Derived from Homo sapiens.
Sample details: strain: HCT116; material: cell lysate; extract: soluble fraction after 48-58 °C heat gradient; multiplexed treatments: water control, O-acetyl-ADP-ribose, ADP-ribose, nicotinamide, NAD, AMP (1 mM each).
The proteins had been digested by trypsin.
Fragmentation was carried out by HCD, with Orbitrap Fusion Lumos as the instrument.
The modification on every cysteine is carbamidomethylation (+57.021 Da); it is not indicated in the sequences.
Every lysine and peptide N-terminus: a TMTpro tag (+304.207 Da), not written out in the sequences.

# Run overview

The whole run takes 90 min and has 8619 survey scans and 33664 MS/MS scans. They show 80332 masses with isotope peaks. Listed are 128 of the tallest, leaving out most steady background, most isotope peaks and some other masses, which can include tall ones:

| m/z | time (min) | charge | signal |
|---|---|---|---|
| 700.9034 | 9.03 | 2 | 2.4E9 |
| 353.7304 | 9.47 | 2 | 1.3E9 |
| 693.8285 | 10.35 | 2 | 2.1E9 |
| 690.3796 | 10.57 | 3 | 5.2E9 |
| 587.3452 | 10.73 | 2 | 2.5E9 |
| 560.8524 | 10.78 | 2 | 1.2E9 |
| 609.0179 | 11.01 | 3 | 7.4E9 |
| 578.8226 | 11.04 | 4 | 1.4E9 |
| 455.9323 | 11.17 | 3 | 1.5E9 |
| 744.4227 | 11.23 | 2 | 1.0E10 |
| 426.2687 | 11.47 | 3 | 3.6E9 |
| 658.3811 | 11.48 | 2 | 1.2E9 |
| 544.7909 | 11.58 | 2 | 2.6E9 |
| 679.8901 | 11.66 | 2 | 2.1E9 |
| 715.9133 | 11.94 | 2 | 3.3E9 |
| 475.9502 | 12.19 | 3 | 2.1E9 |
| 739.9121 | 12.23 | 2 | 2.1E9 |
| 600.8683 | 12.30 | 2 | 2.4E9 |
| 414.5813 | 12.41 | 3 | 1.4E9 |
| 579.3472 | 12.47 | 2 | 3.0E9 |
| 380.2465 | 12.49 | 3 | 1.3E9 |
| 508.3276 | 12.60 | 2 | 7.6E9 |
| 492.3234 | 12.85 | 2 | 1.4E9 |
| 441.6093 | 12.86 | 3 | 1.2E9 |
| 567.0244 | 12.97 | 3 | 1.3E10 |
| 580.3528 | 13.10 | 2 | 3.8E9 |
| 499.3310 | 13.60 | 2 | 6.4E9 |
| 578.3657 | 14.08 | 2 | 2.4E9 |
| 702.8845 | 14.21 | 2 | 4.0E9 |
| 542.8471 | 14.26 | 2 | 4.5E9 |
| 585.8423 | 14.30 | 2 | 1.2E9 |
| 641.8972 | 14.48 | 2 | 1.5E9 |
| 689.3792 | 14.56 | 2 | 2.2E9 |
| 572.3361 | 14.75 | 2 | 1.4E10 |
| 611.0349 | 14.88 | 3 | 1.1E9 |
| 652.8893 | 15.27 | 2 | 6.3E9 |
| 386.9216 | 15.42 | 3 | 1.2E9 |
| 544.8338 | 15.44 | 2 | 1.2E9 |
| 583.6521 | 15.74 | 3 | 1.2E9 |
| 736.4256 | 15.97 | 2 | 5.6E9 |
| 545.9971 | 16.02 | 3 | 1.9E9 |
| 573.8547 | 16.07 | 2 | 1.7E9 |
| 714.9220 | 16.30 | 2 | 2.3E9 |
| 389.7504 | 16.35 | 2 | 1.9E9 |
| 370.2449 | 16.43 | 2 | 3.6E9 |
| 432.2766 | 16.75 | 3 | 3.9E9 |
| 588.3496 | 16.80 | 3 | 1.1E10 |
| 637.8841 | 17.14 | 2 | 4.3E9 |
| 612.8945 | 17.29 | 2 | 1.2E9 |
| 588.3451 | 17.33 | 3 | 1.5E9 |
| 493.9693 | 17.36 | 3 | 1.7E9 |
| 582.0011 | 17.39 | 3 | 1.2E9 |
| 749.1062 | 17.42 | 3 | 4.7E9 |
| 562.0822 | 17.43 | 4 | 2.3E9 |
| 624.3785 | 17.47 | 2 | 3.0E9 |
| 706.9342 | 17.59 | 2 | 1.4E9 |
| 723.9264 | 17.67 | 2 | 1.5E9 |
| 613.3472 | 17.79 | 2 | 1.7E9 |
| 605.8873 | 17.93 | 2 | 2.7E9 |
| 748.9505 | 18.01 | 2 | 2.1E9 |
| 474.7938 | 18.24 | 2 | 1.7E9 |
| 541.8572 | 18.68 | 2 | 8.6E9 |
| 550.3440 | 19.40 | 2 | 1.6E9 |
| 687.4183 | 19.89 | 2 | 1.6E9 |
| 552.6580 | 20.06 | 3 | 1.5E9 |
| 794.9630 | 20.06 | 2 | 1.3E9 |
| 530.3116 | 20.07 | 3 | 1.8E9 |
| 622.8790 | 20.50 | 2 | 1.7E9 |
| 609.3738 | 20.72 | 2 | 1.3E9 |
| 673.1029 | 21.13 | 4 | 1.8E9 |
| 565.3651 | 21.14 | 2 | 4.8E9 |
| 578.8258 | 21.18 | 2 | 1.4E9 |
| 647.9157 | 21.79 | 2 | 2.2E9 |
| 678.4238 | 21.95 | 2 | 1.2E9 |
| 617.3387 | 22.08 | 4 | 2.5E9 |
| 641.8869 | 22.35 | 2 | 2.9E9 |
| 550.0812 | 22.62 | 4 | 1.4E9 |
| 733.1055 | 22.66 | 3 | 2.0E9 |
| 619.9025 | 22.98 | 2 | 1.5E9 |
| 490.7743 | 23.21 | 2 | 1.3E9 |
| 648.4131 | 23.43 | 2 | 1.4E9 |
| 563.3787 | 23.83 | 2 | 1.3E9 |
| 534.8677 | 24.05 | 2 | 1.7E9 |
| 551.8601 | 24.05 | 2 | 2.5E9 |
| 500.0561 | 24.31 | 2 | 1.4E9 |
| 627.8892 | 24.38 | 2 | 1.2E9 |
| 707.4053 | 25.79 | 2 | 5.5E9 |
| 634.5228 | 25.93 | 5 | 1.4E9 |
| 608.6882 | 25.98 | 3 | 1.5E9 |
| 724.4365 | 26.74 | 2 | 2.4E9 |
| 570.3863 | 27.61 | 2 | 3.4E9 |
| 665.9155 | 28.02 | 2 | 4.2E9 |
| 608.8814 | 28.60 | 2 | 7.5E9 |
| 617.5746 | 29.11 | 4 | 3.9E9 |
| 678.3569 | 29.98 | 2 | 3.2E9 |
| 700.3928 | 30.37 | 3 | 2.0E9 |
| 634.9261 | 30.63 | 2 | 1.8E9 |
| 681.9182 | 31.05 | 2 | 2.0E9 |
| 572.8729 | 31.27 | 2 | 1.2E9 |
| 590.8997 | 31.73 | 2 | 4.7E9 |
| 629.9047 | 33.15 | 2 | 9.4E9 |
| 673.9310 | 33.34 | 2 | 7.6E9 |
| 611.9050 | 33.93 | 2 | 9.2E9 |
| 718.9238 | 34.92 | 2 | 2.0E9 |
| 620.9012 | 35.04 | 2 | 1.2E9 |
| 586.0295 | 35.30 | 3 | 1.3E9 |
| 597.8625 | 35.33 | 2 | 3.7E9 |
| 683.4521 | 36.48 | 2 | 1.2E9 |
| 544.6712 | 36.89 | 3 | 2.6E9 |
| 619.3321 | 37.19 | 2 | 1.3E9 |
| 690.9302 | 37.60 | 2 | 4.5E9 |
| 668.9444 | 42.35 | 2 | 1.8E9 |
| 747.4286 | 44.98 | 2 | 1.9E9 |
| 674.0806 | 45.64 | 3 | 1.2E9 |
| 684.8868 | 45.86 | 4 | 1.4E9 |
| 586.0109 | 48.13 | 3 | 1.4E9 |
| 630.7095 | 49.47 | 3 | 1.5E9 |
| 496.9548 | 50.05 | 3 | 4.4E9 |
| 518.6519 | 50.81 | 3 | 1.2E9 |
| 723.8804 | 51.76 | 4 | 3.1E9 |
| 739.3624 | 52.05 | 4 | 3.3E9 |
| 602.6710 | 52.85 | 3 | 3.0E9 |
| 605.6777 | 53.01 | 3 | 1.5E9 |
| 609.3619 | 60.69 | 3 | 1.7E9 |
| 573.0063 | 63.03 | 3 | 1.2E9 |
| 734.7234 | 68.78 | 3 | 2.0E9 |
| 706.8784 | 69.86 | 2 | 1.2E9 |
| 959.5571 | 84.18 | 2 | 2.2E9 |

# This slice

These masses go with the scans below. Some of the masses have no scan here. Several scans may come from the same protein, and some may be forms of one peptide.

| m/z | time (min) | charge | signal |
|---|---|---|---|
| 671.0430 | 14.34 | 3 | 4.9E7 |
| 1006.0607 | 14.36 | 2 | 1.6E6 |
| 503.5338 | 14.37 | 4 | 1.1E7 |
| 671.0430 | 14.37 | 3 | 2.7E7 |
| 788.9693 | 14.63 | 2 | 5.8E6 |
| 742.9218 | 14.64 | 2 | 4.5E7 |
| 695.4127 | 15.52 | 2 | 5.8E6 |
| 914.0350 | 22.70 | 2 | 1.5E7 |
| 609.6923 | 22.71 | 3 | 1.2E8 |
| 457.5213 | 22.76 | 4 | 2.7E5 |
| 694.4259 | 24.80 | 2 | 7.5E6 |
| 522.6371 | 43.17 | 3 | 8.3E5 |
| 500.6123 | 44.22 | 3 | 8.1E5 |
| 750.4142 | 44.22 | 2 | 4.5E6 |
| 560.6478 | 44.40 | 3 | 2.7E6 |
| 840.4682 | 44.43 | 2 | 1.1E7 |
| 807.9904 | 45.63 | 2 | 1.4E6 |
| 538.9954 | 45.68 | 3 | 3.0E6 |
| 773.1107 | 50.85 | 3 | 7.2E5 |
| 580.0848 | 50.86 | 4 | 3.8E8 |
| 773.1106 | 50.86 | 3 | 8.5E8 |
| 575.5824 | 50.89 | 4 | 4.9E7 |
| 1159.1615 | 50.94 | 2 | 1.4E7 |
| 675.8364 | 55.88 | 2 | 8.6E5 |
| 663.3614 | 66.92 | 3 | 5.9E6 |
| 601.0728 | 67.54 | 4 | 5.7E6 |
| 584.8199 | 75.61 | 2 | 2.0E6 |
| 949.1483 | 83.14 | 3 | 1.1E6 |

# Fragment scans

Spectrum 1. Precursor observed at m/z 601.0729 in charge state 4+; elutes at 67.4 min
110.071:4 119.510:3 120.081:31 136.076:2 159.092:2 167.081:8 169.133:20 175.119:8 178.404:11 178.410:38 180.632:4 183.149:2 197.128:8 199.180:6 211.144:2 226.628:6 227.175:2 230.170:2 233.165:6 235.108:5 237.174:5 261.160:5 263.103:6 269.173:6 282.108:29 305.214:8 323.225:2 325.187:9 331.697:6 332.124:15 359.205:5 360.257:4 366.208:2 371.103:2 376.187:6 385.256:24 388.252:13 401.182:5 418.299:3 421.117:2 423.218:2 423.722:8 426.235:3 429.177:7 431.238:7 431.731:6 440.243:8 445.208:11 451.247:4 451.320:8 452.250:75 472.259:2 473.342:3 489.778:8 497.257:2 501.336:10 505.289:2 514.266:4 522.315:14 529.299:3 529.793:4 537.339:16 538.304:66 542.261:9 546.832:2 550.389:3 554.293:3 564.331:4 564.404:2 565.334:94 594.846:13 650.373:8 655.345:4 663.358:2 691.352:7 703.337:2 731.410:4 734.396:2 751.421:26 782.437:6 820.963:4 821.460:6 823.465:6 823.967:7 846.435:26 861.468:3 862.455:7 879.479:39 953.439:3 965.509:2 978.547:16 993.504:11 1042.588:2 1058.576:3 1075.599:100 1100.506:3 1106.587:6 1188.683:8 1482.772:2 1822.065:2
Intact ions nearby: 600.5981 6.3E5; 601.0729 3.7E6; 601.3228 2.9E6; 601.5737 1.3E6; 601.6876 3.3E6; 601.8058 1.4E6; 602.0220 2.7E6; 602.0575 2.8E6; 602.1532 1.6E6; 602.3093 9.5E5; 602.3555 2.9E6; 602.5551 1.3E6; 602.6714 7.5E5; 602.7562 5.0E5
Interpreted peaks: 175.119 = y1 +R, 385.256 = y3 +PI, 522.315 = y4 +H, 650.373 = y5 +Q, 751.421 = y6 +T, 879.479 = y7 +Q, 440.243 = y7^2, 978.547 = y8 +V, 489.778 = y8^2, 1075.599 = y9 +P, 538.304 = y9^2, 359.205 = y9^3, 1188.683 = y10 +I, 594.846 = y10^2, 782.437 = y13^2 +DFL, 862.455 = y14^2 +C, 953.439 = b5, 1100.506 = b6 +F, 505.289 = y4-17, 734.396 = y6-17, 861.468 = y7-18, 431.238 = y7-18^2, 431.731 = y7-17^2, 1058.576 = y9-17, 529.299 = y9-18^2, 529.793 = y9-17^2, 169.133 = int(PV-28), 183.149 = int(IP-28), 197.128 = int(PV), 199.180 = int(LI-28), 211.144 = int(IP), 227.175 = int(LI), 233.165 = int(FL-28), 235.108 = int(DF-28), 261.160 = int(FL), 263.103 = int(DF), 325.187 = int(PVQ), 376.187 = int(DFL), 426.235 = int(PVQT), 554.293 = int(PVQTQ), 691.352 = int(PVQTQH), 110.071 = Imm-H, 120.081 = Imm-F, 305.214 = cleaved tag
Leading candidate: M(diox)IPCDFLIPVQTQHPIR, fairly high, 90%
Source protein: Glucose-6-phosphate isomerase (GPI, P06744)

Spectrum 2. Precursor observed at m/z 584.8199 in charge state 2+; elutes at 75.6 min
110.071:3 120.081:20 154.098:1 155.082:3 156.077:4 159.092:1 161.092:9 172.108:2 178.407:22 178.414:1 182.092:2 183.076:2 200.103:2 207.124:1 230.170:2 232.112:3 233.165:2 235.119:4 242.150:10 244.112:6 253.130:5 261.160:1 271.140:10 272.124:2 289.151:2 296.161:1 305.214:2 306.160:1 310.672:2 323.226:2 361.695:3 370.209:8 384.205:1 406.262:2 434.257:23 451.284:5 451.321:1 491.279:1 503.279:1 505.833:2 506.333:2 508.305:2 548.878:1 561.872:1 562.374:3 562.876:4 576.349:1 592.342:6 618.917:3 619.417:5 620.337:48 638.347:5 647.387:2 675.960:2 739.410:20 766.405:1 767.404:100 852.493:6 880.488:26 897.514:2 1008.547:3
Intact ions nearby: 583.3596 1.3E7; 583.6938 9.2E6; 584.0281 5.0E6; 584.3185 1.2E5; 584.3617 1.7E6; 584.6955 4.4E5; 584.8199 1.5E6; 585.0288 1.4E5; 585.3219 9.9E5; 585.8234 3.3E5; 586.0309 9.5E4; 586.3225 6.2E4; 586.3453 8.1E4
Interpreted peaks: 161.092 = y2 +AA, 289.151 = y3 +Q, 434.257 = b1 +E, 620.337 = b2 +W, 767.404 = b3 +F, 880.488 = b4 +L, 1008.547 = b5 +Q, 271.140 = y3-18, 272.124 = y3-17, 406.262 = a1, 592.342 = a2, 739.410 = a3, 852.493 = a4, 172.108 = int(QA-28), 200.103 = int(QA), 233.165 = int(FL-28), 242.150 = int(LQ), 261.160 = int(FL), 120.081 = Imm-F, 159.092 = Imm-W, 305.214 = cleaved tag
Leading candidate: EWFLQAA, fairly high, 90%
Source protein: Glucose-6-phosphate isomerase (GPI, P06744)

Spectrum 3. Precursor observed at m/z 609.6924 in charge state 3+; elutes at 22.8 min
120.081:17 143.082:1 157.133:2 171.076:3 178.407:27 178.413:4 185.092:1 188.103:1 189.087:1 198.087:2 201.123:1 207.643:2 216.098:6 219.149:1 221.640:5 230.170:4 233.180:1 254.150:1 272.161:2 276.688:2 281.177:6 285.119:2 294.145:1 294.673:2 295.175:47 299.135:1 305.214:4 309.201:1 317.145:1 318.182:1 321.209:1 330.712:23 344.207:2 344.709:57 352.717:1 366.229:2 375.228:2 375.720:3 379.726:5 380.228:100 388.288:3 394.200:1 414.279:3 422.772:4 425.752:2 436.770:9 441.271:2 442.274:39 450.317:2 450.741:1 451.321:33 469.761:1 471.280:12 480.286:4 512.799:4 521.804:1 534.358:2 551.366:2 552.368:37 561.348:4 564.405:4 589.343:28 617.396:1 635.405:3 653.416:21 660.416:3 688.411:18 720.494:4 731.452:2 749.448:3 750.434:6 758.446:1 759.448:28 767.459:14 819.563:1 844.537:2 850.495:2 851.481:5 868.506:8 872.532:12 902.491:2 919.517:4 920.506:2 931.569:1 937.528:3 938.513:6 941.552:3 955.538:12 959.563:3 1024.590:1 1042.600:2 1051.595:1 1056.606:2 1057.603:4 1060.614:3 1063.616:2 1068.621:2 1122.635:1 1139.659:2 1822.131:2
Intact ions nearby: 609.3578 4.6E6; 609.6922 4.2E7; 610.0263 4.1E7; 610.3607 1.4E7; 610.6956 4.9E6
Interpreted peaks: 451.321 = y1 +K, 552.368 = y2 +T, 276.688 = y2^2, 653.416 = y3 +T, 767.459 = y4 +N, 868.506 = y5 +T, 955.538 = y6 +S, 1068.621 = y7 +L, 1139.659 = y8 +A, 442.274 = b1 +H, 221.640 = b1^2, 589.343 = b2 +F, 295.175 = b2^2, 688.411 = b3 +V, 344.709 = b3^2, 759.448 = b4 +A, 380.228 = b4^2, 872.532 = b5 +L, 436.770 = b5^2, 959.563 = b6 +S, 480.286 = b6^2, 1060.614 = b7 +T, 534.358 = y2-18, 635.405 = y3-18, 749.448 = y4-18, 750.434 = y4-17, 375.228 = y4-18^2, 375.720 = y4-17^2, 850.495 = y5-18, 851.481 = y5-17, 425.752 = y5-18^2, 937.528 = y6-18, 938.513 = y6-17, 469.761 = y6-17^2, 1051.595 = y7-17, 1122.635 = y8-17, 941.552 = b6-18, 471.280 = b6-18^2, 1042.600 = b7-18, 521.804 = b7-18^2, 414.279 = a1, 561.348 = a2, 660.416 = a3, 731.452 = a4, 844.537 = a5, 931.569 = a6, 171.076 = int(ST-18), 188.103 = int(TN-28), 189.087 = int(ST), 198.087 = int(TN-18), 201.123 = int(LS), 216.098 = int(TN), 254.150 = int(ALS-18), 272.161 = int(ALS), 299.135 = int(TNT-18), 317.145 = int(TNT), 318.182 = int(FVA), 120.081 = Imm-F, 305.214 = cleaved tag
Leading candidate: HFVALSTNTTK, high, 99%
Source protein: Glucose-6-phosphate isomerase (GPI, P06744)

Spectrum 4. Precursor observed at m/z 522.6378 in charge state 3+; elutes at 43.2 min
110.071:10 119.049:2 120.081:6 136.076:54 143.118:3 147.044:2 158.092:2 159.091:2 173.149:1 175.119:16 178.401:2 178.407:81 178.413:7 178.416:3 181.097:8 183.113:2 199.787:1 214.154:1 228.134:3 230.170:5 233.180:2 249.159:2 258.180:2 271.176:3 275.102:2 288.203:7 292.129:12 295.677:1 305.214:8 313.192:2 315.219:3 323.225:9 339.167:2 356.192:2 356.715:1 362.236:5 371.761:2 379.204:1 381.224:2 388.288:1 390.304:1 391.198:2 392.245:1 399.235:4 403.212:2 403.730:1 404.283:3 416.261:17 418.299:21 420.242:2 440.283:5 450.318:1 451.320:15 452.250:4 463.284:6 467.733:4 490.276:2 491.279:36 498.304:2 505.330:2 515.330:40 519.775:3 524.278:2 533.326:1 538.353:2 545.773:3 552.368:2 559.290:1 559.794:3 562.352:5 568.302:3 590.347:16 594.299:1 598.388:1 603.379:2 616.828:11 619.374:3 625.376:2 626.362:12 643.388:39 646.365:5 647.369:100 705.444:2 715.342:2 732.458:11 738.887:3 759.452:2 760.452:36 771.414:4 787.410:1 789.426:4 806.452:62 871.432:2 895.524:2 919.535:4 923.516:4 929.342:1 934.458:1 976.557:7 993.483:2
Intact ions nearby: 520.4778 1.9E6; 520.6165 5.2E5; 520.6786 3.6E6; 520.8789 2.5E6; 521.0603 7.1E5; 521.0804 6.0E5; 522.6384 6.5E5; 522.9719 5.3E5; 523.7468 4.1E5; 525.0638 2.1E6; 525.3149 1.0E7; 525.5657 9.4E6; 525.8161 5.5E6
Interpreted peaks: 175.119 = y1 +R, 288.203 = y2 +L, 416.261 = y3 +Q, 515.330 = y4 +V, 643.388 = y5 +Q, 806.452 = y6 +Y, 403.730 = y6^2, 919.535 = y7 +I, 976.557 = y8 +G, 362.236 = b1 +G, 491.279 = b2 +E, 590.347 = b3 +V, 647.369 = b4 +G, 760.452 = b5 +I, 923.516 = b6 +Y, 158.092 = y1-17, 271.176 = y2-17, 399.235 = y3-17, 498.304 = y4-17, 626.362 = y5-17, 789.426 = y6-17, 463.284 = a2, 562.352 = a3, 619.374 = a4, 732.458 = a5, 895.524 = a6, 228.134 = int(QV), 292.129 = int(YQ), 356.192 = int(QVQ), 391.198 = int(YQV), 136.076 = Imm-Y, 305.214 = cleaved tag
Leading candidate: GEVGIYQVQLR, high, 99%
Source protein: Integrin beta-4 (ITGB4, P16144)

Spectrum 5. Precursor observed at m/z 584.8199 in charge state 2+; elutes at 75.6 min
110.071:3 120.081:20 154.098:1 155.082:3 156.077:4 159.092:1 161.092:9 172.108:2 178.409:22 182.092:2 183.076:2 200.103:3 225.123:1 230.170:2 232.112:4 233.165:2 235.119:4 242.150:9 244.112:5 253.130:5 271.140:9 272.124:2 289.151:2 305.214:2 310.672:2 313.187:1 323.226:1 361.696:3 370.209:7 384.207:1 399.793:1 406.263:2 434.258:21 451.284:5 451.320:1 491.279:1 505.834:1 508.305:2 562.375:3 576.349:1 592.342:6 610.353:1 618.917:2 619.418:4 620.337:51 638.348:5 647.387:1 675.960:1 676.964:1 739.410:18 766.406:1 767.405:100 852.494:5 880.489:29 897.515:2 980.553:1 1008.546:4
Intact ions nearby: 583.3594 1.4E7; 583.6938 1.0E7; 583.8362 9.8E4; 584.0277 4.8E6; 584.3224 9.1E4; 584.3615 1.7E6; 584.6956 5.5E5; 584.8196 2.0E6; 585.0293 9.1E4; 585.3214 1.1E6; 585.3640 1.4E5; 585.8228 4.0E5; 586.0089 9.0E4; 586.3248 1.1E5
The same precursor as scan 2 and at about the same time. Shared peaks include that scan's b1, b2, b3, b4, b5, y2 and y3.
Interpreted peaks: 161.092 = y2 +AA, 289.151 = y3 +Q, 434.258 = b1 +E, 620.337 = b2 +W, 767.405 = b3 +F, 880.489 = b4 +L, 1008.546 = b5 +Q, 271.140 = y3-18, 272.124 = y3-17, 406.263 = a1, 592.342 = a2, 739.410 = a3, 852.494 = a4, 980.553 = a5, 172.108 = int(QA-28), 200.103 = int(QA), 242.150 = int(LQ), 313.187 = int(LQA), 120.081 = Imm-F, 159.092 = Imm-W, 305.214 = cleaved tag
Leading candidate: EWFLQAA, fairly high, 95%
Source protein: Glucose-6-phosphate isomerase (GPI, P06744)

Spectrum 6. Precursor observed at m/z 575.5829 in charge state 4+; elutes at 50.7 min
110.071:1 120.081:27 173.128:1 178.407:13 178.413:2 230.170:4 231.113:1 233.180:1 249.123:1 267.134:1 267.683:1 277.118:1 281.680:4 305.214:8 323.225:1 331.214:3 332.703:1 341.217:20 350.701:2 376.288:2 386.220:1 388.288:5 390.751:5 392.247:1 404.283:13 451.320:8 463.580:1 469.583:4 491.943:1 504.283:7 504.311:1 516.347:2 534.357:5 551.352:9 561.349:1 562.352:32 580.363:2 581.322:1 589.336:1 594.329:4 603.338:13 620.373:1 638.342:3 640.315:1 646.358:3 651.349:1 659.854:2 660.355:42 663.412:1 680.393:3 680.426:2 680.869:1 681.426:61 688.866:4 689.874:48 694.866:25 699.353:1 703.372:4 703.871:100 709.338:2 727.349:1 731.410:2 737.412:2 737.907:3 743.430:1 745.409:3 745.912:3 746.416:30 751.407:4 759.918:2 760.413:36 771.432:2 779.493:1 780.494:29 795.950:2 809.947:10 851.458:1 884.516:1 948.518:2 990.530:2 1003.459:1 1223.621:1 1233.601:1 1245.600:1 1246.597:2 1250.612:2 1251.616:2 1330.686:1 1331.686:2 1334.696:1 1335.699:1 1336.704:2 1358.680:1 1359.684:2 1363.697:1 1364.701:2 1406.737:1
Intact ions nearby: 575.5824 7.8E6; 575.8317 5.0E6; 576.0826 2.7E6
Interpreted peaks: 451.320 = y1 +K, 534.357 = y2 +T(-h2o), 267.683 = y2^2, 681.426 = y3 +F, 341.217 = y3^2, 780.494 = y4 +V, 390.751 = y4^2, 948.518 = y14^2, 404.283 = b1 +V, 551.352 = b2 +F, 680.393 = b3 +E, 737.412 = b4 +G, 851.458 = b5 +N, 504.283 = b6^2 +R, 603.338 = b8^2 +PT, 660.355 = b9^2 +N, 1406.737 = b10 +S, 703.871 = b10^2, 760.413 = b11^2 +I, 809.947 = b12^2 +V, 516.347 = y2-18, 663.412 = y3-18, 332.703 = y3-17^2, 990.530 = b6-17, 594.329 = b8-18^2, 651.349 = b9-18^2, 694.866 = b10-18^2, 751.407 = b11-18^2, 376.288 = a1, 231.113 = int(FT(-h2o)), 249.123 = int(FE-28), 277.118 = int(FE), 120.081 = Imm-F, 305.214 = cleaved tag
Leading candidate: VFEGNRPTNSIVFT(-h2o)K, fairly high, 90%
Source protein: Glucose-6-phosphate isomerase (GPI, P06744)

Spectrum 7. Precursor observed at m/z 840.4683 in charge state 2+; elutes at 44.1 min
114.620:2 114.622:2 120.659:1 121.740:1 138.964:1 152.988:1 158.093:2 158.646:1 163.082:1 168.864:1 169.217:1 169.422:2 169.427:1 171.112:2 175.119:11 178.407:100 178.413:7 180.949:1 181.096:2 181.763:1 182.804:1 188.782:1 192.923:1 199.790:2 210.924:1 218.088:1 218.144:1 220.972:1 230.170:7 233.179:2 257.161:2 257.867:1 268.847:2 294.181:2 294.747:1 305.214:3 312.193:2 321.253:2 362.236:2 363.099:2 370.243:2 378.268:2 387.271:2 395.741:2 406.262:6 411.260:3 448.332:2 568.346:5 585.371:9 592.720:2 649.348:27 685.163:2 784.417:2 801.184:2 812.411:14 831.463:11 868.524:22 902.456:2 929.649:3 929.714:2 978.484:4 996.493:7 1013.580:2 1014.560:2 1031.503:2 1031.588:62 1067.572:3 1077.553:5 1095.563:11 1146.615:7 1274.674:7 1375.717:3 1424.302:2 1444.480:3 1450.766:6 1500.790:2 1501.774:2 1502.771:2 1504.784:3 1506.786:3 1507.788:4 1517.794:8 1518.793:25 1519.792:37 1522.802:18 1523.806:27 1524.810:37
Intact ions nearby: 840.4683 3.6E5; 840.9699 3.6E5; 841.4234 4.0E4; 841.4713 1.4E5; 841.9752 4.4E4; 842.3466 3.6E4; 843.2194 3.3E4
Interpreted peaks: 175.119 = y1 +R, 387.271 = y3 +LV, 585.371 = y5 +PT, 868.524 = y8 +PSV, 1031.588 = y9 +Y, 1146.615 = y10 +D, 1274.674 = y11 +Q, 406.262 = b1 +T, 649.348 = b3 +QD, 812.411 = b4 +Y, 996.493 = b6 +PS, 1095.563 = b7 +V, 158.093 = y1-17, 257.161 = y2-17, 370.243 = y3-17, 568.346 = y5-17, 1013.580 = y9-18, 1014.560 = y9-17, 978.484 = b6-18, 1077.553 = b7-18, 378.268 = a1, 784.417 = a4, 1067.572 = a7, 831.463 = precursor-18^2, 294.181 = int(PTL-18), 312.193 = int(PTL), 411.260 = int(VPTL), 305.214 = cleaved tag
Leading candidate: TQDYPSVPTLVR, high, 99%
Source protein: Integrin beta-4 (ITGB4, P16144)

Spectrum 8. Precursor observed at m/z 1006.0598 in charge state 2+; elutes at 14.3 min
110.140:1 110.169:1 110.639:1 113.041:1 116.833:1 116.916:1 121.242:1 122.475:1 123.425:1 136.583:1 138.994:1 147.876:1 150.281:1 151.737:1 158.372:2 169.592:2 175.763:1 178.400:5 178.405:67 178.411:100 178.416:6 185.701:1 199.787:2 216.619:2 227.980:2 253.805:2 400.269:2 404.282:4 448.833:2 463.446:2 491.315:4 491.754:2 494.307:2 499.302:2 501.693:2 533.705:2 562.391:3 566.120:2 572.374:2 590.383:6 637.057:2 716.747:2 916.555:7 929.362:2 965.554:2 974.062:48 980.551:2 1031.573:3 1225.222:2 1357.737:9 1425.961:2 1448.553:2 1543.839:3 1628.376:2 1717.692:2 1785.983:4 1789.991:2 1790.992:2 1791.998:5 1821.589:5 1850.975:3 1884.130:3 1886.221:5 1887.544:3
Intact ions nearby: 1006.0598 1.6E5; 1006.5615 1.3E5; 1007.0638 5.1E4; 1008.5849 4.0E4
Interpreted peaks: 980.551 = y5, 404.282 = b1 +V, 491.315 = b2 +S, 590.383 = b3 +V, 1031.573 = b7, 916.555 = y5-64, 1357.737 = y9-64, 1543.839 = y11-64, 572.374 = b3-18, 562.391 = a3, 974.062 = precursor-64^2
Leading candidate: VSVPQTDM(ox)RPEK, fairly high, 90%
Source protein: Integrin beta-4 (ITGB4, P16144)

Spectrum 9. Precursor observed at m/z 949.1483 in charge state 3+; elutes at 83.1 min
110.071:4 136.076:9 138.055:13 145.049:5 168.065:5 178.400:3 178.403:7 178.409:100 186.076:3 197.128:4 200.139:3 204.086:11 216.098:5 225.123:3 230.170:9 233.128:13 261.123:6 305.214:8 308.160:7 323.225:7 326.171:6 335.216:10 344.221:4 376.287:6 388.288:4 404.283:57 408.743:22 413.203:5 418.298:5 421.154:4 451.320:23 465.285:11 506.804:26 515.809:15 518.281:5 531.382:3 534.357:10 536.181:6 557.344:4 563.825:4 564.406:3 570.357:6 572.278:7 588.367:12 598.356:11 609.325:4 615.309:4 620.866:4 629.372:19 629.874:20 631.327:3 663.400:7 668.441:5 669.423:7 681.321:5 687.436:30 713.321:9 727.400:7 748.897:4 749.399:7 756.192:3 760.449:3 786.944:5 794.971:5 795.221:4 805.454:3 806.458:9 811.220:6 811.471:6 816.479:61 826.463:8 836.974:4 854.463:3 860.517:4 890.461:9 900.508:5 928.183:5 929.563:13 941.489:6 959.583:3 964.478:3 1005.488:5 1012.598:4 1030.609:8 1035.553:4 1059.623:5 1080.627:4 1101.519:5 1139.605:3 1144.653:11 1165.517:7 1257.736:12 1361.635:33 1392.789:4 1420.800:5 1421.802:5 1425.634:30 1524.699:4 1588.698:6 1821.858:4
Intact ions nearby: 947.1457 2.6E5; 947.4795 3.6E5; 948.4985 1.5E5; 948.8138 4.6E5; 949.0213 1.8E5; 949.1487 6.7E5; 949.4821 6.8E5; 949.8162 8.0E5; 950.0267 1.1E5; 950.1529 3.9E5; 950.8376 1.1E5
Interpreted peaks: 451.320 = y1 +K, 598.356 = y2 +M(ox), 727.400 = y3 +E, 890.461 = y4 +Y, 1005.488 = y5 +D, 1165.517 = y6 +C, 1425.634 = y8 +PY, 713.321 = y8^2, 1588.698 = y9 +Y, 404.283 = b1 +V, 588.367 = b3 +PS, 687.436 = b4 +V, 816.479 = b5 +E, 929.563 = b6 +L, 1030.609 = b7 +T, 1144.653 = b8 +N, 1257.736 = b9 +L, 1420.800 = b10 +Y, 534.357 = y2-64, 663.400 = y3-64, 826.463 = y4-64, 941.489 = y5-64, 1101.519 = y6-64, 1361.635 = y8-64, 681.321 = y8-64^2, 1524.699 = y9-64, 570.357 = b3-18, 669.423 = b4-18, 1012.598 = b7-18, 376.287 = a1, 413.203 = int(PSVE), 421.154 = int(PYC), 536.181 = int(PYCD), 136.076 = Imm-Y, 305.214 = cleaved tag, 1421.802 = b10 isotope
Leading candidate: VPSVELTNLYPYCDYEM(ox)K, high, 99%
Source protein: Integrin beta-4 (ITGB4, P16144)

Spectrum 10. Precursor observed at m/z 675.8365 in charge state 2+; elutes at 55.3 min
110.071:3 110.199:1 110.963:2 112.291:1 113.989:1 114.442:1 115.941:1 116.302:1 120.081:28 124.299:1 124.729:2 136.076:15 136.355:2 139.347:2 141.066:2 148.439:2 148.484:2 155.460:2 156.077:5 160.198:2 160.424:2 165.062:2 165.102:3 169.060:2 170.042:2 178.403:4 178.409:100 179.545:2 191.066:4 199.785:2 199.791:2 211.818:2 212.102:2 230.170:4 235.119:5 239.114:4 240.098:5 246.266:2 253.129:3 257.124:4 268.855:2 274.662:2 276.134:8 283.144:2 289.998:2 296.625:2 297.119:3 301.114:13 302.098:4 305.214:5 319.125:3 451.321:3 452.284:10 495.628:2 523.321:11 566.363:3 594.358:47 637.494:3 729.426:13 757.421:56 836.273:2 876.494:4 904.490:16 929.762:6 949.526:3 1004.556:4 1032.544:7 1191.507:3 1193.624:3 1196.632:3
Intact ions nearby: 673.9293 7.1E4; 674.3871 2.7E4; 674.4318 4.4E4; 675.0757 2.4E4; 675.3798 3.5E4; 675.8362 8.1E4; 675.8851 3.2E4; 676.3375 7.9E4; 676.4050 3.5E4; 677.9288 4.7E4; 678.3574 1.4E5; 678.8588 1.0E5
Interpreted peaks: 191.066 = y2 +GD, 319.125 = y3 +Q, 452.284 = b1 +F, 523.321 = b2 +A, 594.358 = b3 +A, 757.421 = b4 +Y, 904.490 = b5 +F, 1032.544 = b6 +Q, 301.114 = y3-18, 302.098 = y3-17, 566.363 = a3, 729.426 = a4, 876.494 = a5, 1004.556 = a6, 257.124 = int(QQ), 276.134 = int(FQ), 120.081 = Imm-F, 136.076 = Imm-Y, 305.214 = cleaved tag
Leading candidate: FAAYFQQGD, high, 99%
Source protein: Glucose-6-phosphate isomerase (GPI, P06744)

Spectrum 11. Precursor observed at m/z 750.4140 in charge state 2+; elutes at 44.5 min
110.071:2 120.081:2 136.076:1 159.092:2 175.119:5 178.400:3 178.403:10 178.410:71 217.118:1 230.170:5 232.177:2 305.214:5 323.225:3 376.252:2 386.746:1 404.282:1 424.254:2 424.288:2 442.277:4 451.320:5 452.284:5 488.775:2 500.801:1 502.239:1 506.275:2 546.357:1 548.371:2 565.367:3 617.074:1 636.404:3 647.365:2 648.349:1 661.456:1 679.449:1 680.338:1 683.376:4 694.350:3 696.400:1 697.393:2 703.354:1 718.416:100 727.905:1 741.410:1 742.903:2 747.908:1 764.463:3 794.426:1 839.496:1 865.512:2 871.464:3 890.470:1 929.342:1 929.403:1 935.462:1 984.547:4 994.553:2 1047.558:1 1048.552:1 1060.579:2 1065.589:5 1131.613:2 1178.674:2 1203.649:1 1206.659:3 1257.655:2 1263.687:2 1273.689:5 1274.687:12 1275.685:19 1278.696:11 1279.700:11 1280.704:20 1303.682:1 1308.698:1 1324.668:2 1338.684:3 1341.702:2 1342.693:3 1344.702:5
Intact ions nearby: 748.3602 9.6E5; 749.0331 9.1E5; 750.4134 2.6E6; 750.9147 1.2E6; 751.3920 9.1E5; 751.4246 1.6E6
Interpreted peaks: 175.119 = y1 +R, 506.275 = y4 +ALM(ox), 935.462 = y8, 1048.552 = y9 +L, 452.284 = b1 +F, 565.367 = b2 +L, 636.404 = b3 +A, 764.463 = b4 +Q, 865.512 = b5 +T, 994.553 = b6 +E, 1065.589 = b7 +A, 1178.674 = b8 +L, 442.277 = y4-64, 871.464 = y8-64, 984.547 = y9-64, 424.288 = a1, 718.416 = precursor-64^2, 741.410 = precursor-18^2, 120.081 = Imm-F, 305.214 = cleaved tag
Leading candidate: FLAQTEALM(ox)R, fairly high, 90%
Source protein: Glucose-6-phosphate isomerase (GPI, P06744)

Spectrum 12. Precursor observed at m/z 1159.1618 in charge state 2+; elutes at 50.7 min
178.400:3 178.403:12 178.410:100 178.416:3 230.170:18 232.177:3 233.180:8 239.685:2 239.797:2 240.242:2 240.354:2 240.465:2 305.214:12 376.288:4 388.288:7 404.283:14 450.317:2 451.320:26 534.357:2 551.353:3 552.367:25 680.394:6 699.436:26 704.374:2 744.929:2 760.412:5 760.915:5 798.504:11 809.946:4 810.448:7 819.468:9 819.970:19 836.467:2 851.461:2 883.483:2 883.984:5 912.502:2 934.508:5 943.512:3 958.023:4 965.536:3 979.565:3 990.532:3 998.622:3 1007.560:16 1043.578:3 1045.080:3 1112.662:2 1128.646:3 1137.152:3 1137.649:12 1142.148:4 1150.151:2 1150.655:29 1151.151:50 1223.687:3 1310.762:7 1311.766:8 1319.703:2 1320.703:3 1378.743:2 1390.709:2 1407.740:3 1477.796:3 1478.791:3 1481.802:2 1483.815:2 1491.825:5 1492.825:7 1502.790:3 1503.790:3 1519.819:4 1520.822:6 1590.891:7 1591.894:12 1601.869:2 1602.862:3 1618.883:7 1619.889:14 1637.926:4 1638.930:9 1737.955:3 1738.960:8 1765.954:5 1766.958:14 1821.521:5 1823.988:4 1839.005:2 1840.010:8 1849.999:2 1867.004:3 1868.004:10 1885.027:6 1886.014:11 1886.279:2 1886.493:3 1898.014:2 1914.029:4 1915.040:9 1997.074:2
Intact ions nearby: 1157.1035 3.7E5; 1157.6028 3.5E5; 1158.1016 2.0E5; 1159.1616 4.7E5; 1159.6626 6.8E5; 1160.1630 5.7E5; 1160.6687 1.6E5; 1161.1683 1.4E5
Against scan 6, the neutral mass is about 18.01 Da heavier. The peaks in common include that scan's b1, b2, b3, b5, b11^2, b12^2 and y1. Moved by the same mass: scan 6's y2 to 552.367, y3 to 699.436, y4 to 798.504.
Interpreted peaks: 451.320 = y1 +K, 552.367 = y2 +T, 699.436 = y3 +F, 798.504 = y4 +V, 998.622 = y6 +SI, 1112.662 = y7 +N, 1310.762 = y9 +PT, 1637.926 = y12 +GNR, 819.468 = y12^2, 1766.958 = y13 +E, 883.984 = y13^2, 1914.029 = y14 +F, 404.283 = b1 +V, 551.353 = b2 +F, 680.394 = b3 +E, 851.461 = b5 +GN, 1007.560 = b6 +R, 1319.703 = b9 +PTN, 1519.819 = b11 +SI, 760.412 = b11^2, 1618.883 = b12 +V, 809.946 = b12^2, 1765.954 = b13 +F, 883.483 = b13^2, 1867.004 = b14 +T, 534.357 = y2-18, 990.532 = b6-17, 1502.790 = b11-17, 1601.869 = b12-17, 376.288 = a1, 979.565 = a6, 1491.825 = a11, 1590.891 = a12, 1737.955 = a13, 1839.005 = a14, 1150.151 = precursor-18^2, 1150.655 = precursor-17^2, 305.214 = cleaved tag, 760.915 = b11^2 isotope, 810.448 = b12^2 isotope, 1151.151 = precursor-17^2 isotope, 1311.766 = y9 isotope, 1320.703 = b9 isotope, 1492.825 = a11 isotope, 1503.790 = b11-17 isotope, 1520.822 = b11 isotope, 1591.894 = a12 isotope, 1602.862 = b12-17 isotope, 1638.930 = y12 isotope
Leading candidate: VFEGNRPTNSIVFTK, high, 99%
Source protein: Glucose-6-phosphate isomerase (GPI, P06744)

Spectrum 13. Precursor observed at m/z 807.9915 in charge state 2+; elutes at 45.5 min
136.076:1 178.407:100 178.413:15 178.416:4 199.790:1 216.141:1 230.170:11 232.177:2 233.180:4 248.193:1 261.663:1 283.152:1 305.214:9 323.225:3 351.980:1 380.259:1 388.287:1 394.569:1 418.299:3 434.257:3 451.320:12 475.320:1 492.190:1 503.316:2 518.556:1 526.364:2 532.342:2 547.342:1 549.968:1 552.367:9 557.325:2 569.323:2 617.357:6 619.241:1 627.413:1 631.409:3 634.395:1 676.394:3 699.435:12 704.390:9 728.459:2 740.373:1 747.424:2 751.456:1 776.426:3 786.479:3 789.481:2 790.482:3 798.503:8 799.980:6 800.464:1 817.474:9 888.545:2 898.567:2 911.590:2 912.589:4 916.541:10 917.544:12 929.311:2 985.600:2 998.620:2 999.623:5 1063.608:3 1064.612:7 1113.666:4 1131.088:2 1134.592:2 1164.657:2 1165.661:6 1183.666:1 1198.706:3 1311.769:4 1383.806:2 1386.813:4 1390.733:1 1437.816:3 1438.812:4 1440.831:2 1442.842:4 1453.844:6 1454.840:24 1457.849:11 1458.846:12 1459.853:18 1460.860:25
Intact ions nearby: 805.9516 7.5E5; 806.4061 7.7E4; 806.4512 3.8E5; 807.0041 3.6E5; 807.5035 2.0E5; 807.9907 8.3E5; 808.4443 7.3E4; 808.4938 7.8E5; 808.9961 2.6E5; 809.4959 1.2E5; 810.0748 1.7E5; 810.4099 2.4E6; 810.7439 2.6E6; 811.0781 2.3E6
Compared with scan 12, the neutral mass is about 702.34 Da lighter. The peaks in common include that scan's y1, y2, y3, y4 and y6. Shifted by that mass: that scan's b9 to 617.357 (b3 here), b11 to 817.474 (b5 here), b12 to 916.541 (b6 here), b13 to 1063.608 (b7 here), b14 to 1164.657 (b8 here).
Interpreted peaks: 451.320 = y1 +K, 552.367 = y2 +T, 699.435 = y3 +F, 798.503 = y4 +V, 911.590 = y5 +I, 998.620 = y6 +S, 503.316 = b2 +PT, 617.357 = b3 +N, 704.390 = b4 +S, 817.474 = b5 +I, 916.541 = b6 +V, 1063.608 = b7 +F, 1164.657 = b8 +T, 475.320 = a2, 676.394 = a4, 789.481 = a5, 888.545 = a6, 305.214 = cleaved tag
Leading candidate: PTNSIVFTK, high, 99%
Source protein: Glucose-6-phosphate isomerase (GPI, P06744)

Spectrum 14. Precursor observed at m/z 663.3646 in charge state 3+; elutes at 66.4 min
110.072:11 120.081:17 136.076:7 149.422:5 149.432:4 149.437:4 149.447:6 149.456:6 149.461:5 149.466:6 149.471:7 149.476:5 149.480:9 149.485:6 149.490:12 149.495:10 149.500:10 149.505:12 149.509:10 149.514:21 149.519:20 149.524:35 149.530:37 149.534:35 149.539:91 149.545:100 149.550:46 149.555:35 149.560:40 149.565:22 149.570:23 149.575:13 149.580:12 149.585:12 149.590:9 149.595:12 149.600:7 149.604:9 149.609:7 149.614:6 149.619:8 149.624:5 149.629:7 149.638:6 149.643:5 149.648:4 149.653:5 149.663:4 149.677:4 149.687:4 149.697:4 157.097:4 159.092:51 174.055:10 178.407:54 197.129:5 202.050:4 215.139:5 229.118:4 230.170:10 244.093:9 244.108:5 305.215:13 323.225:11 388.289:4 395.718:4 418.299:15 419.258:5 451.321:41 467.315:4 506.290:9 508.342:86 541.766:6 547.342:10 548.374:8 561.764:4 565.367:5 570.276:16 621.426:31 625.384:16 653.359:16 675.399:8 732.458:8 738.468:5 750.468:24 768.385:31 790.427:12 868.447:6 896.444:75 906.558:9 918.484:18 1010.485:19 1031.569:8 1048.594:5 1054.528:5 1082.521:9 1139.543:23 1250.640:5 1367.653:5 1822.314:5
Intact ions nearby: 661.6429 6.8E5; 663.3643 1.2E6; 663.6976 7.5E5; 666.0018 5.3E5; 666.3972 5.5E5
Interpreted peaks: 451.321 = y1 +K, 508.342 = y2 +G, 621.426 = y3 +L, 750.468 = y4 +E, 906.558 = y6 +GV, 419.258 = b1 +N, 506.290 = b2 +S, 653.359 = b3 +F, 768.385 = b4 +D, 896.444 = b5 +Q, 1082.521 = b6 +W, 1139.543 = b7 +G, 1367.653 = b9 +VE, 732.458 = y4-18, 868.447 = a5, 1054.528 = a6, 120.081 = Imm-F, 159.092 = Imm-W, 305.215 = cleaved tag
Leading candidate: NSFDQWGVELGK, high, 99%
Source protein: Glucose-6-phosphate isomerase (GPI, P06744)

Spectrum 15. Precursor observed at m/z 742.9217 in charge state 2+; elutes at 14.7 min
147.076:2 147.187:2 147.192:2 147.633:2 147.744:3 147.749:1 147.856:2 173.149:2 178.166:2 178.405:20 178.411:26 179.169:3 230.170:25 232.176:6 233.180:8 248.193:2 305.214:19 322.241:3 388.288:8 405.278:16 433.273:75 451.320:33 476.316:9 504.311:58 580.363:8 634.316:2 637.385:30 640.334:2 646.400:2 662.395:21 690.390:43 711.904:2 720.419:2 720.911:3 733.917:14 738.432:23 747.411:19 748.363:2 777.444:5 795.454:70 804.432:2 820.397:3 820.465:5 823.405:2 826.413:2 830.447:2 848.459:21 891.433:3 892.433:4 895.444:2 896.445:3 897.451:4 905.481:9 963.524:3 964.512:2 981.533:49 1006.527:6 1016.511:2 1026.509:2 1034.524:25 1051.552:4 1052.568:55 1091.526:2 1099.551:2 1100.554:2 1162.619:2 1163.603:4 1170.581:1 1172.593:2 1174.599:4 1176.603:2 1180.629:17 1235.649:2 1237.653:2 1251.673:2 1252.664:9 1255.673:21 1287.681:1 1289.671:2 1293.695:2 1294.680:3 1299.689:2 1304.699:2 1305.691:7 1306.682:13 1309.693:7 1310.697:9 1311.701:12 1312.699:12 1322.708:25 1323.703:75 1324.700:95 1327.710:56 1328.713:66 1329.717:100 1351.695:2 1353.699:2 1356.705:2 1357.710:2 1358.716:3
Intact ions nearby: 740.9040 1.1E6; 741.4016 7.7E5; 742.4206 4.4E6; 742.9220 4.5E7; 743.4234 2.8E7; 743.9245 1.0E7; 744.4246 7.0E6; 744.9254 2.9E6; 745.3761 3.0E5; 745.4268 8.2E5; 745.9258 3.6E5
Interpreted peaks: 451.320 = y1 +K, 580.363 = y2 +E, 637.385 = y3 +G, 738.432 = y4 +T, 795.454 = y5 +G, 981.533 = y6 +W, 1052.568 = y7 +A, 433.273 = b1 +Q, 504.311 = b2 +A, 690.390 = b3 +W, 747.411 = b4 +G, 848.459 = b5 +T, 905.481 = b6 +G, 1034.524 = b7 +E, 720.419 = y4-18, 777.444 = y5-18, 963.524 = y6-18, 964.512 = y6-17, 830.447 = b5-18, 1016.511 = b7-18, 405.278 = a1, 476.316 = a2, 662.395 = a3, 820.465 = a5, 1006.527 = a7, 733.917 = precursor-18^2, 305.214 = cleaved tag
Leading candidate: QAWGTGEK, high, 99%
Source protein: Integrin beta-4 (ITGB4, P16144)

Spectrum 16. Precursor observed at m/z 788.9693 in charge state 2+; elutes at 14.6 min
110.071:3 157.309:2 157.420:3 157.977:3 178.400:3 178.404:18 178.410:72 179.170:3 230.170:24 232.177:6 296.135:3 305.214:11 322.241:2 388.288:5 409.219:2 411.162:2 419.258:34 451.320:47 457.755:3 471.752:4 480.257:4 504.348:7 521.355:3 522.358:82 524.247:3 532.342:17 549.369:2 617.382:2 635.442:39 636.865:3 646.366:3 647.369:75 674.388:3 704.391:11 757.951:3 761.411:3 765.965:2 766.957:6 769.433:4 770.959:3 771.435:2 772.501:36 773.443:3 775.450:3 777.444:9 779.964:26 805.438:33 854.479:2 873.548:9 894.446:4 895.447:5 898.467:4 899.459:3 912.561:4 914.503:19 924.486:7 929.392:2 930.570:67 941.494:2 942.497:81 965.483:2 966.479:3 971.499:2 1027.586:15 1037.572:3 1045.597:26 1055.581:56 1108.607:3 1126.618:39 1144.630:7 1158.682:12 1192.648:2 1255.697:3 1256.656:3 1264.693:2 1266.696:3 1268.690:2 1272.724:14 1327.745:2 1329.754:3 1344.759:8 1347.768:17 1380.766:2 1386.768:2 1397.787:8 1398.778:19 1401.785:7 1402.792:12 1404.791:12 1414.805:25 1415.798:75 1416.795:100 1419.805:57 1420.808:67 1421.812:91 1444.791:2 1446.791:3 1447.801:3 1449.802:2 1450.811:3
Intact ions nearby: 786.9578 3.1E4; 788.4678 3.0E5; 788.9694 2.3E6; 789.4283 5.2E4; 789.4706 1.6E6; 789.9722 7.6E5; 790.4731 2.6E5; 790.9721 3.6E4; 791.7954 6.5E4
Interpreted peaks: 451.320 = y1 +K, 522.358 = y2 +A, 635.442 = y3 +I, 772.501 = y4 +H, 873.548 = y5 +T, 930.570 = y6 +G, 1045.597 = y7 +D, 1158.682 = y8 +I, 419.258 = b1 +N, 532.342 = b2 +I, 647.369 = b3 +D, 704.391 = b4 +G, 805.438 = b5 +T, 942.497 = b6 +H, 471.752 = b6^2, 1055.581 = b7 +I, 1126.618 = b8 +A, 912.561 = y6-18, 1027.586 = y7-18, 924.486 = b6-18, 1037.572 = b7-18, 1108.607 = b8-18, 504.348 = a2, 777.444 = a5, 914.503 = a6, 779.964 = precursor-18^2, 296.135 = int(GTH), 409.219 = int(GTHI), 411.162 = int(DGTH), 110.071 = Imm-H, 305.214 = cleaved tag
Leading candidate: NIDGTHIAK, high, 99%
Source protein: Glucose-6-phosphate isomerase (GPI, P06744)

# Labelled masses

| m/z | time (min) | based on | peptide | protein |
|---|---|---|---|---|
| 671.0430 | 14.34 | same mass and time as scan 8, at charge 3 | VSVPQTDM(ox)RPEK | ITGB4 |
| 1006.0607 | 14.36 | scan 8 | VSVPQTDM(ox)RPEK | ITGB4 |
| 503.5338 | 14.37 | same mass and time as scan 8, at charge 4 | VSVPQTDM(ox)RPEK | ITGB4 |
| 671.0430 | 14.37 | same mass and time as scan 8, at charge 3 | VSVPQTDM(ox)RPEK | ITGB4 |
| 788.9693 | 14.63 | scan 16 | NIDGTHIAK | GPI |
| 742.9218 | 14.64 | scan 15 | QAWGTGEK | ITGB4 |
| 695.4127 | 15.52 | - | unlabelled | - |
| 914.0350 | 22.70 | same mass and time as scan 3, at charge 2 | HFVALSTNTTK | GPI |
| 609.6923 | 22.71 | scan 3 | HFVALSTNTTK | GPI |
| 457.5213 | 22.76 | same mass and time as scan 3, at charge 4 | HFVALSTNTTK | GPI |
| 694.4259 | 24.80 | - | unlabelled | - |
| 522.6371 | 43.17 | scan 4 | GEVGIYQVQLR | ITGB4 |
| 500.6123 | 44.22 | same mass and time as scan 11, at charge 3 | FLAQTEALM(ox)R | GPI |
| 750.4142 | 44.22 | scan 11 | FLAQTEALM(ox)R | GPI |
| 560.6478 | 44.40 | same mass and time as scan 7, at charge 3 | TQDYPSVPTLVR | ITGB4 |
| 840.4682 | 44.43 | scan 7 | TQDYPSVPTLVR | ITGB4 |
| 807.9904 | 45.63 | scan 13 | PTNSIVFTK | GPI |
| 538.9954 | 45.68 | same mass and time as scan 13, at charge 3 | PTNSIVFTK | GPI |
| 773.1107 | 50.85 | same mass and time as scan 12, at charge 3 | VFEGNRPTNSIVFTK | GPI |
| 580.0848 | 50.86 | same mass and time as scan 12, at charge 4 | VFEGNRPTNSIVFTK | GPI |
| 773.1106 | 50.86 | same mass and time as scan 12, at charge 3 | VFEGNRPTNSIVFTK | GPI |
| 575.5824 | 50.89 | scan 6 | VFEGNRPTNSIVFT(-h2o)K | GPI |
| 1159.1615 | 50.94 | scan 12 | VFEGNRPTNSIVFTK | GPI |
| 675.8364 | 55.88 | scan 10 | FAAYFQQGD | GPI |
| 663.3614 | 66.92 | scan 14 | NSFDQWGVELGK | GPI |
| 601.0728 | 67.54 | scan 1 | M(diox)IPCDFLIPVQTQHPIR | GPI |
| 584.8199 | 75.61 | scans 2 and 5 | EWFLQAA | GPI |
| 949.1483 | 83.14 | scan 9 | VPSVELTNLYPYCDYEM(ox)K | ITGB4 |

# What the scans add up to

- Scans 1, 2, 3, 5, 6, 10, 11, 12, 13, 14 and 16: 9 peptides of Glucose-6-phosphate isomerase (GPI, P06744). These scans cover residues 186-194, 227-233, 242-252, 348-356, 401-417, 429-438, 467-481 and 508-519 of its 558 residues.
- Scans 4, 7, 8, 9 and 15: 5 peptides of Integrin beta-4 (ITGB4, P16144). These scans cover residues 178-189, 301-312, 403-413, 636-643 and 1178-1195 of its 1822 residues.